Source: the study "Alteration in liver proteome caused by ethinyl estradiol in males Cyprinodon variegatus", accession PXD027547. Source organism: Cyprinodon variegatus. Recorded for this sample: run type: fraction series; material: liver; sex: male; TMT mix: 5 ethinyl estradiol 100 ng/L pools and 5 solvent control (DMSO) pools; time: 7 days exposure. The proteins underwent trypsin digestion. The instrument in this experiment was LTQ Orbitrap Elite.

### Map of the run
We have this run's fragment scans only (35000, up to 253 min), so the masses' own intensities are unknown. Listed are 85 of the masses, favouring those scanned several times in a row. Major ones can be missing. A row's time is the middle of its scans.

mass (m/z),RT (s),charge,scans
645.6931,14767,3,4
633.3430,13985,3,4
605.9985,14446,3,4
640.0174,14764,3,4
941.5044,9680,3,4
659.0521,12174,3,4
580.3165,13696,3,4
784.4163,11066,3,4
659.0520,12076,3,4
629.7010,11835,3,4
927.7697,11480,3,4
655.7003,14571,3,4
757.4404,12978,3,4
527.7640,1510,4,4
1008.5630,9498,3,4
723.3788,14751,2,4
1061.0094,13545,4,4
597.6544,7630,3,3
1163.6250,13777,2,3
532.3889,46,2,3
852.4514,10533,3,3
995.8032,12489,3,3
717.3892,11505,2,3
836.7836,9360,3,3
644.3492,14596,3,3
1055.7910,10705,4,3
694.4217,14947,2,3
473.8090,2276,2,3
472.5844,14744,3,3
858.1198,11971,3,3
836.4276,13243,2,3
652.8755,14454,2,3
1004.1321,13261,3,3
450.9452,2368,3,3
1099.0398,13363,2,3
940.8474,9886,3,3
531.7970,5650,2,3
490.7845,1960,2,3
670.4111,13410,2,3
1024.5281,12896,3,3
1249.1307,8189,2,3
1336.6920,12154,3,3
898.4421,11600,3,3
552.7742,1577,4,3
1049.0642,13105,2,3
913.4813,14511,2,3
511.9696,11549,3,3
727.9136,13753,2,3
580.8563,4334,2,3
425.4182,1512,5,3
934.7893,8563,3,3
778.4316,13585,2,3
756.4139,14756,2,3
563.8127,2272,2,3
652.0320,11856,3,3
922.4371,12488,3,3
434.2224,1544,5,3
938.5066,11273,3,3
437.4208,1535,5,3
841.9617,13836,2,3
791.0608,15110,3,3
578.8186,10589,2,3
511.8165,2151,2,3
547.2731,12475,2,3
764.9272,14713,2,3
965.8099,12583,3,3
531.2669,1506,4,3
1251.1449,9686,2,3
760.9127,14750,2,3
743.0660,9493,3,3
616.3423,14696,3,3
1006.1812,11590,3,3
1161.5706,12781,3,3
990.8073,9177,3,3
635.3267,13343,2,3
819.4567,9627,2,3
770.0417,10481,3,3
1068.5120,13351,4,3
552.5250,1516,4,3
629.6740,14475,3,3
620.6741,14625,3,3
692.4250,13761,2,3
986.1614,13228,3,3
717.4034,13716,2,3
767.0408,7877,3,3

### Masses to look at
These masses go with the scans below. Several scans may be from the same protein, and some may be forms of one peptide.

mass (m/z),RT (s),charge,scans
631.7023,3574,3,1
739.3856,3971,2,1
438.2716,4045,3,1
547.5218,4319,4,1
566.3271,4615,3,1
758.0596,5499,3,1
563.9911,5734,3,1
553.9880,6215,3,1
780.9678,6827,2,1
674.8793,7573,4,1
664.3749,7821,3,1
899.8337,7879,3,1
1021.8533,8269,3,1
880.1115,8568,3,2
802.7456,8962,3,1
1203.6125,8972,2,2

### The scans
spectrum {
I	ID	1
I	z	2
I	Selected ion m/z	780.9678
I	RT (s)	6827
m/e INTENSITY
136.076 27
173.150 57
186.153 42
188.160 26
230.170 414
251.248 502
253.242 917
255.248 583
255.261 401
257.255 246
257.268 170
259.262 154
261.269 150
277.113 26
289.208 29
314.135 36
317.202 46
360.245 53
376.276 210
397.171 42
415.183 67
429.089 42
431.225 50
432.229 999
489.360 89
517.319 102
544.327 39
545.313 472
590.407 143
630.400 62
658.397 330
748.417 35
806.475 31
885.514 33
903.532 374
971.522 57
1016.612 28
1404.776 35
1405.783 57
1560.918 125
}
Peak assignments:
y1 376.28
y2 489.36
y3 590.41
y5 806.48
y6 903.53
y7 1016.61
b1 317.20
b2 432.23
b3 545.31
b4 658.40
b7 971.52
a1 289.21
a3 517.32
a4 630.40
precursor 1560.92
int(PTD) 314.14
int(PTDT) 415.18
cleaved tag 230.17
Hits:
#1 (+229.16)-SDIIPTDTIK(+229.16) [confident]

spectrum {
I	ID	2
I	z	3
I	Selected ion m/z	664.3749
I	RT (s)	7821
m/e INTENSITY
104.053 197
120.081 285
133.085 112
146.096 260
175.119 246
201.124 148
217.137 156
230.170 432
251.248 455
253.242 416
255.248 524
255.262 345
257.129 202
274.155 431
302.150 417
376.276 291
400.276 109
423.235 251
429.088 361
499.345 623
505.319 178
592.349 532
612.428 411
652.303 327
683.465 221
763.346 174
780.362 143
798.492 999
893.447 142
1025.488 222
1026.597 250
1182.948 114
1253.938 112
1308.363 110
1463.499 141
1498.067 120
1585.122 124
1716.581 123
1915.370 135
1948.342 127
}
Peak assignments:
y1 376.28
y2 505.32
y3 592.35
b2 400.28
b3 499.35
b4 612.43
b5 683.47
b6 798.49
b8 1026.60
cleaved tag 230.17
Hits:
#1 (+229.16)-IGVIADLDTNSASEK(+229.16) [confident]

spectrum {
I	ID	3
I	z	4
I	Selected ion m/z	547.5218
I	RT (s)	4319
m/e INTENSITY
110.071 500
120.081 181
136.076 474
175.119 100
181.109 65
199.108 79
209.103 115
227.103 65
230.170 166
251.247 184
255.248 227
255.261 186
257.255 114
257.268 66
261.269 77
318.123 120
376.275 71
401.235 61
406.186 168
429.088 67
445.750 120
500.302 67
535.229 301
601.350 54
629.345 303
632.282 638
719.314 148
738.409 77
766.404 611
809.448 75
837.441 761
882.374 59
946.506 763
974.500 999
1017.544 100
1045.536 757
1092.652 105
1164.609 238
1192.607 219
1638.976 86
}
Peak assignments:
y1 175.12
y3 406.19
y4 535.23
y5 632.28
y6 719.31
y7 882.37
b2 401.24
b3 500.30
b4 629.35
b5 766.40
b6 837.44
b7 974.50
b8 1045.54
b9 1192.61
y2-NH3 318.12
a4 601.35
a5 738.41
a6 809.45
a7 946.51
a8 1017.54
a9 1164.61
int(HA-CO) 181.11
int(PE-CO) 199.11
int(HA) 209.10
int(PE) 227.10
immonium H 110.07
immonium F 120.08
immonium Y 136.08
cleaved tag 230.17
Hits:
#1 (+229.16)-NGVEHAHAFIYSPEAC(+57.02)R [confident]

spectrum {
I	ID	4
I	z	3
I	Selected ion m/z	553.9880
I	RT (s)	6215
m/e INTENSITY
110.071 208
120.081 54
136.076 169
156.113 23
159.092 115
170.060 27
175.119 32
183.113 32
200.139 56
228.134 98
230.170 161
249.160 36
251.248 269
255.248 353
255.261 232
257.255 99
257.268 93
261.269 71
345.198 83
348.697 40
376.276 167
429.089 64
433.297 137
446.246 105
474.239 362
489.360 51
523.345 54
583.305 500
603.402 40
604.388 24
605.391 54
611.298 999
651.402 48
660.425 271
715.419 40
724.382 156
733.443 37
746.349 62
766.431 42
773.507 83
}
Peak assignments:
y1 376.28
y2 433.30
y4 603.40
y5 660.43
y6 773.51
b1 345.20
b2 474.24
b3 611.30
b4 724.38
a2 446.25
a3 583.31
int(IGG) 228.13
immonium H 110.07
immonium Y 136.08
cleaved tag 230.17
Hits:
#1 (+229.16)-DEHLYIGGLGK(+229.16) [confident]

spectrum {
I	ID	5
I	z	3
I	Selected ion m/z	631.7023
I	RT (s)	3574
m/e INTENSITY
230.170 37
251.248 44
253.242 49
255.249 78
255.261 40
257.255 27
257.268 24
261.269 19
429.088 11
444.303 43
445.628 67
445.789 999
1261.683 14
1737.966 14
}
Peak assignments:
cleaved tag 230.17
Hits:
#1 (+229.16)-IK(+229.16)NETTNEEK(+229.16) [possible]

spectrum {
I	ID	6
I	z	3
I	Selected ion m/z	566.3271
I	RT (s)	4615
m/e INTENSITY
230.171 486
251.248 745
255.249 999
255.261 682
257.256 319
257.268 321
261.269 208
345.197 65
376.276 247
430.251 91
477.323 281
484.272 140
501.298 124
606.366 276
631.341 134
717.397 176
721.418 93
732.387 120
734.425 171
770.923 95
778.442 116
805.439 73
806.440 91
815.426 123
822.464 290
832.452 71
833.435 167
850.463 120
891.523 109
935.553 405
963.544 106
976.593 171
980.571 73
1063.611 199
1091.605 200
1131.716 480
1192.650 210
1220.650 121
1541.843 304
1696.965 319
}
Peak assignments:
y1 376.28
y2 477.32
y3 606.37
y4 734.43
b1 345.20
b2 501.30
b5 850.46
b6 963.54
b7 1091.61
b8 1220.65
y4-NH3 717.40
b2-NH3 484.27
b3-NH3 631.34
b4-NH3 732.39
b5-H2O 832.45
b5-NH3 833.44
a5 822.46
a6 935.55
a7 1063.61
a8 1192.65
precursor 1696.97
cleaved tag 230.17
Hits:
#1 (+229.16)-DRFTTLQETK(+229.16) [confident]

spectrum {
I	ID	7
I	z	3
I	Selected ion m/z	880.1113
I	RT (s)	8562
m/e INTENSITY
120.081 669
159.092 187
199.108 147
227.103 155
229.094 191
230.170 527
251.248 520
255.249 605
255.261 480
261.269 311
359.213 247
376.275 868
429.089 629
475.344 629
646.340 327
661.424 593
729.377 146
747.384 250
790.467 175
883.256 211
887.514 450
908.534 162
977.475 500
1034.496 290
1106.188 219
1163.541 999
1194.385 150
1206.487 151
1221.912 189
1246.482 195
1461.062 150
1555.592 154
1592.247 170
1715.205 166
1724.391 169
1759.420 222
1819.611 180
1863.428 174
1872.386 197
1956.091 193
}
Peak assignments:
y1 376.28
y2 475.34
y3 661.42
y4 790.47
y5 887.51
b1 359.21
b3 646.34
b4 747.38
b6 977.48
b7 1034.50
b8 1163.54
b4-H2O 729.38
int(PE-CO) 199.11
int(PE) 227.10
int(NN) 229.09
immonium F 120.08
immonium W 159.09
cleaved tag 230.17
Hits:
#1 (+229.16)-EWTTTEGEFVNNNPEWVK(+229.16) [confident]

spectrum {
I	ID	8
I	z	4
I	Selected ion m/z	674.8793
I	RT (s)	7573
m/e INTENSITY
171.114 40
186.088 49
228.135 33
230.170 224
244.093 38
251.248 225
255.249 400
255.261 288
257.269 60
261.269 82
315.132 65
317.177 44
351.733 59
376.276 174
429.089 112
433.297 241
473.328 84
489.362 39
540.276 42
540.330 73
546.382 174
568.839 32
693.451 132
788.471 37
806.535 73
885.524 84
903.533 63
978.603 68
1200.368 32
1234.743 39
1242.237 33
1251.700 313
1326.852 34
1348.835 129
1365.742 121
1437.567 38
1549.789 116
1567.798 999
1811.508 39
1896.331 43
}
Relative to scan 1, this peptide measures about 1135.57 Da heavier. Recurring here: scan 1's y1, y2 and y6. Moved by the same mass: that scan's b2 to 1567.80 (b10 here).
Peak assignments:
y1 376.28
y2 489.36
y6 903.53
b2^2 351.73
b4 978.60
b5^2 540.33
b6^2 568.84
b7 1251.70
b8 1365.74
b10 1567.80
y5-H2O 788.47
y6-H2O 885.52
b10-H2O 1549.79
cleaved tag 230.17
Hits:
#1 (+229.16)-K(+229.16)DYLTGDNSDIIPTDTIK(+229.16) [confident]

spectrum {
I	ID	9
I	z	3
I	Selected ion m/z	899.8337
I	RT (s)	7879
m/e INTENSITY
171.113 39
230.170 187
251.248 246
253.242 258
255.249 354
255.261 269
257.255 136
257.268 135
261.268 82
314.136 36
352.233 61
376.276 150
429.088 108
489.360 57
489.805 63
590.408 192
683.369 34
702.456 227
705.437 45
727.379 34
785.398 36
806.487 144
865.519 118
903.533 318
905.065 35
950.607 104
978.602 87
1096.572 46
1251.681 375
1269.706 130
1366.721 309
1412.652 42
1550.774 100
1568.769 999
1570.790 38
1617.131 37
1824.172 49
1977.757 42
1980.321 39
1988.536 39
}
Against scan 8, this peptide measures about 0.99 Da heavier. Recurring here: that scan's b4, y1, y2 and y6. Shifted by that mass: scan 8's b8 to 1366.72.
Peak assignments:
y1 376.28
y2 489.36
y3 590.41
y4 705.44
y5 806.49
y6 903.53
b2 702.46
b3 865.52
b4 978.60
b4^2 489.81
b8 1366.72
b9^2 727.38
b10-H2O 1550.77
a4 950.61
int(PTD) 314.14
cleaved tag 230.17
Hits:
#1 (+229.16)-K(+229.16)DYLTGDN(+0.98)SDIIPTDTIK(+229.16) [probable]

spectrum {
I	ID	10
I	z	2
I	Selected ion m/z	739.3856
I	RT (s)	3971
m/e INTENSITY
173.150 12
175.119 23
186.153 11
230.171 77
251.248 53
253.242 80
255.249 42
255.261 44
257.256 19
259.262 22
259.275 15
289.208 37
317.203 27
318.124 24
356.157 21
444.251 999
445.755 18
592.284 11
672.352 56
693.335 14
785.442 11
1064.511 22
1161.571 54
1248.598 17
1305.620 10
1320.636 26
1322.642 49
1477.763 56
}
Peak assignments:
y1 175.12
y5 592.28
y6 693.34
y10 1064.51
y11 1161.57
b1 317.20
b5 672.35
b6 785.44
y2-NH3 318.12
a1 289.21
precursor 1477.76
cleaved tag 230.17
Hits:
#1 (+229.16)-SPSGNITGTVC(+57.02)R [confident]

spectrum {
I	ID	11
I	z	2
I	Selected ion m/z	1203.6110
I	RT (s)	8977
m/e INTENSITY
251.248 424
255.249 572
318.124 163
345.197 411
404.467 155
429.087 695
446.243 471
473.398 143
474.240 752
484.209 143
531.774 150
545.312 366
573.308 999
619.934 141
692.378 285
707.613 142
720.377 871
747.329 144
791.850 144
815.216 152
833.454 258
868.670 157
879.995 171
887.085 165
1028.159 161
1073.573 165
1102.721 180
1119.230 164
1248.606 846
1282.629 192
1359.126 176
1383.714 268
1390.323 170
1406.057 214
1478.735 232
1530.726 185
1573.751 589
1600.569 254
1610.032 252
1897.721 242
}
Peak assignments:
y12 1248.61
y15 1573.75
b1 345.20
b2 474.24
b3 573.31
b4 720.38
b5 833.45
y2-NH3 318.12
a2 446.24
a3 545.31
a4 692.38
Hits:
#1 (+229.16)-DEVFLPLDSPSGNITGTVC(+57.02)R [probable]

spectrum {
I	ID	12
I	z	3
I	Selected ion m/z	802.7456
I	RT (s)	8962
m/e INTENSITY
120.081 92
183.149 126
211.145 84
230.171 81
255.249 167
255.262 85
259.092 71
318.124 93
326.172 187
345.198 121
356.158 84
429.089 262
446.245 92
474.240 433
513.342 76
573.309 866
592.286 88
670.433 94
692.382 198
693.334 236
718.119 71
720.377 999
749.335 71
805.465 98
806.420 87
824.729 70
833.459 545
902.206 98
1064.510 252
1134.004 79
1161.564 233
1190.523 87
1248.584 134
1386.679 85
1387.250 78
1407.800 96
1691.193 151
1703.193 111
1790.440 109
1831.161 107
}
Same neutral mass as scan 11, in a different charge state and at about the same time. Shared peaks include that scan's b1, b2, b3, b4, b5 and y12.
Peak assignments:
y5 592.29
y6 693.33
y7 806.42
y10 1064.51
y11 1161.56
y12 1248.58
b1 345.20
b2 474.24
b3 573.31
b4 720.38
b5 833.46
y2-NH3 318.12
a2 446.25
a4 692.38
a5 805.47
int(LP-CO) 183.15
int(LP) 211.15
int(PLD) 326.17
int(PSGN) 356.16
immonium F 120.08
cleaved tag 230.17
Hits:
#1 (+229.16)-DEVFLPLDSPSGNITGTVC(+57.02)R [confident]

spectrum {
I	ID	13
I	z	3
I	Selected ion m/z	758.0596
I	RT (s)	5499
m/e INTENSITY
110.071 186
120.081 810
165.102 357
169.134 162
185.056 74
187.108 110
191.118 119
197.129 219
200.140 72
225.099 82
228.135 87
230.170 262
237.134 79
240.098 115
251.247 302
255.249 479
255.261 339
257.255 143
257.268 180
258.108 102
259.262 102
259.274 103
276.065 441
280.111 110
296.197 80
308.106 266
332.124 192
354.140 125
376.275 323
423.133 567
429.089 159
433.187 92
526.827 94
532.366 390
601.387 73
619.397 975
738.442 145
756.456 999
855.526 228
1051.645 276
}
Peak assignments:
y1 376.28
y3 532.37
y4 619.40
y5 756.46
y6 855.53
y8 1051.65
b2 308.11
b3 423.13
y4-H2O 601.39
y5-H2O 738.44
a2 280.11
int(PV-CO) 169.13
int(PV) 197.13
int(NL-CO) 200.14
int(HS) 225.10
int(NL) 228.14
int(VH) 237.13
int(EQ-H2O) 240.10
int(EQ) 258.11
int(C(+57.02)D) 276.07
int(PVV) 296.20
immonium H 110.07
immonium F 120.08
cleaved tag 230.17
Hits:
#1 FC(+57.02)DVEQNLGGTPVVHSGVK(+229.16) [probable]

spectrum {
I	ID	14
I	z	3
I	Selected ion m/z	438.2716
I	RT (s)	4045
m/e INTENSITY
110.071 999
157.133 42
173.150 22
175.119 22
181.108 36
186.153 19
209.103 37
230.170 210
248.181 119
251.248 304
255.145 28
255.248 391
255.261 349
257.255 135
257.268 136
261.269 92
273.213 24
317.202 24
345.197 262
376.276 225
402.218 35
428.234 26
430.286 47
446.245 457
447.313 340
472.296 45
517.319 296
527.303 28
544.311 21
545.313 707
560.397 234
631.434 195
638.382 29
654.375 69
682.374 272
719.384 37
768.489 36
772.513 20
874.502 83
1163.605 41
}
Peak assignments:
y1 376.28
y2 447.31
y3 560.40
y4 631.43
y5 768.49
b1 345.20
b2 446.25
b3 545.31
b4 682.37
y2-NH3 430.29
b2-H2O 428.23
b3-H2O 527.30
a1 317.20
a3 517.32
a4 654.38
int(HA-CO) 181.11
int(HA) 209.10
immonium H 110.07
cleaved tag 230.17
Hits:
#1 (+229.16)-N(+0.98)TVHALAK(+229.16) [confident]

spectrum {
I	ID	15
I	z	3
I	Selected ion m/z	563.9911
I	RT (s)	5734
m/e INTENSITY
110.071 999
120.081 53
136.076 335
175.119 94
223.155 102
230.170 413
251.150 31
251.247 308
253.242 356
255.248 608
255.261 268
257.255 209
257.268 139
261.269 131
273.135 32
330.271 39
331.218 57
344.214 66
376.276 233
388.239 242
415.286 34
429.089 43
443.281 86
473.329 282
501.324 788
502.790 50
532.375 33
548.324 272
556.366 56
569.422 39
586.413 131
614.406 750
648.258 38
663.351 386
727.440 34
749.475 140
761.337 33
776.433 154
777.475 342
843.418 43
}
Peak assignments:
y1 376.28
y3 548.32
y4 663.35
y5 776.43
b1 331.22
b2 388.24
b3 501.32
b4 614.41
b5 777.48
a3 473.33
a4 586.41
a5 749.48
int(HI-CO) 223.16
int(HI) 251.15
immonium H 110.07
immonium Y 136.08
cleaved tag 230.17
Hits:
#1 (+229.16)-TGIIYHIDGDK(+229.16) [confident]

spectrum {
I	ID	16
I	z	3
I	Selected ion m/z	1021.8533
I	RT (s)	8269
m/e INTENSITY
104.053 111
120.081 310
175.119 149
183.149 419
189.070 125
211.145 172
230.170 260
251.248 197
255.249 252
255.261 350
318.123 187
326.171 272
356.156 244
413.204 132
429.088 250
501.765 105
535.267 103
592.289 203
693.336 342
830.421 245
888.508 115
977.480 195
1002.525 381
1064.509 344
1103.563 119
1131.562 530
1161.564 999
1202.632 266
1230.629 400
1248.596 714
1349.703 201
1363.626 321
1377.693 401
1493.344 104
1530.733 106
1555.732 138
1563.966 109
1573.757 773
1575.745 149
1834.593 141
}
Compared with scan 12, the neutral mass is about 657.32 Da heavier. Recurring here: that scan's y5, y6, y10, y11 and y12. Shifted by that mass: that scan's b1 to 1002.53 (b7 here), b2 to 1131.56 (b8 here), b3 to 1230.63 (b9 here), b4 to 1377.69 (b10 here).
Peak assignments:
y1 175.12
y4 535.27
y5 592.29
y6 693.34
y9 977.48
y10 1064.51
y11 1161.56
y12 1248.60
y13 1363.63
y15 1573.76
b2 189.07
b7 1002.53
b7^2 501.77
b8 1131.56
b9 1230.63
b10 1377.69
y2-NH3 318.12
y15-H2O 1555.73
a8 1103.56
a9 1202.63
a10 1349.70
int(LP-CO) 183.15
int(LP) 211.15
int(PLD) 326.17
int(PSGN) 356.16
int(PLDS) 413.20
immonium M 104.05
immonium F 120.08
cleaved tag 230.17
Hits:
#1 MGLNNK(+229.16)DEVFLPLDSPSGNITGTVC(+57.02)R [confident]

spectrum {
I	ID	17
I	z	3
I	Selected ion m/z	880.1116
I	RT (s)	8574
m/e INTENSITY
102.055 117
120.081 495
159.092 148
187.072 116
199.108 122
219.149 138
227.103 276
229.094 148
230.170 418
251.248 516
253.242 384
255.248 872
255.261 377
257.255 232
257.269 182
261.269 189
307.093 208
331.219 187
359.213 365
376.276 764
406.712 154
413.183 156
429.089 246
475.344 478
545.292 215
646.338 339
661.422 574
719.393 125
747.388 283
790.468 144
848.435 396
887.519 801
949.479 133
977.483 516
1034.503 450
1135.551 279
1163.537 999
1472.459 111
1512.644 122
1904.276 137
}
The same precursor as scan 7 and at about the same time. The peaks in common include scan 7's b6, b7, b8, y1, y2, y3, y4 and y5.
Peak assignments:
y1 376.28
y2 475.34
y3 661.42
y3^2 331.22
y4 790.47
y5 887.52
b1 359.21
b2 545.29
b3 646.34
b4 747.39
b5 848.44
b6 977.48
b7 1034.50
b8 1163.54
a4 719.39
a6 949.48
a8 1135.55
int(EG) 187.07
int(PE-CO) 199.11
int(PE) 227.10
int(NN) 229.09
int(PEW) 413.18
immonium E 102.06
immonium F 120.08
immonium W 159.09
cleaved tag 230.17
Hits:
#1 (+229.16)-EWTTTEGEFVNNNPEWVK(+229.16) [confident]

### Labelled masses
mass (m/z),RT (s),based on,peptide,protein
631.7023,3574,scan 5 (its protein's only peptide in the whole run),(+229.16)-IK(+229.16)NETTNEEK(+229.16) (uncertain),"Nuclear migration protein nudC (A0A3Q2FSR3), if the peptide is right (rests on one peptide)"
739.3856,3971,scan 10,(+229.16)-SPSGNITGTVC(+57.02)R,Uricase (A0A3Q2CAG1)
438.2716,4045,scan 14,(+229.16)-N(+0.98)TVHALAK(+229.16),Uricase (A0A3Q2CAG1)
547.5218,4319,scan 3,(+229.16)-NGVEHAHAFIYSPEAC(+57.02)R,Uricase (A0A3Q2CAG1)
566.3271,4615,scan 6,(+229.16)-DRFTTLQETK(+229.16),Uricase (A0A3Q2CAG1)
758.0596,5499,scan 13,FC(+57.02)DVEQNLGGTPVVHSGVK(+229.16),Uricase (A0A3Q2CAG1)
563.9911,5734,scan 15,(+229.16)-TGIIYHIDGDK(+229.16),Soluble calcium-activated nucleotidase 1 (A0A3Q2E1T9)
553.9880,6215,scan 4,(+229.16)-DEHLYIGGLGK(+229.16),Soluble calcium-activated nucleotidase 1 (A0A3Q2E1T9)
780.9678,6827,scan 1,(+229.16)-SDIIPTDTIK(+229.16),Uricase (A0A3Q2CAG1)
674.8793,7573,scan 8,(+229.16)-K(+229.16)DYLTGDNSDIIPTDTIK(+229.16),Uricase (A0A3Q2CAG1)
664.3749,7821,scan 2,(+229.16)-IGVIADLDTNSASEK(+229.16),Soluble calcium-activated nucleotidase 1 (A0A3Q2E1T9)
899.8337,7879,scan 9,(+229.16)-K(+229.16)DYLTGDN(+0.98)SDIIPTDTIK(+229.16),Uricase (A0A3Q2CAG1)
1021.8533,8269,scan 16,MGLNNK(+229.16)DEVFLPLDSPSGNITGTVC(+57.02)R,Uricase (A0A3Q2CAG1)
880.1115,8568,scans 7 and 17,(+229.16)-EWTTTEGEFVNNNPEWVK(+229.16),Soluble calcium-activated nucleotidase 1 (A0A3Q2E1T9)
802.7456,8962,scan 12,(+229.16)-DEVFLPLDSPSGNITGTVC(+57.02)R,Uricase (A0A3Q2CAG1)
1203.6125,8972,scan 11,(+229.16)-DEVFLPLDSPSGNITGTVC(+57.02)R,Uricase (A0A3Q2CAG1)

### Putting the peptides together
- Scans 1, 3, 6, 8, 9, 10, 11, 12, 13, 14 and 16: 9 peptides of Uricase (A0A3Q2CAG1). These scans cover residues 32-57, 100-135, 153-162 and 232-257 of its 263 residues.
- Scans 2, 4, 7, 15 and 17: 4 peptides of Soluble calcium-activated nucleotidase 1 (A0A3Q2E1T9). These scans cover residues 131-145, 208-218 and 245-273 of its 425 residues.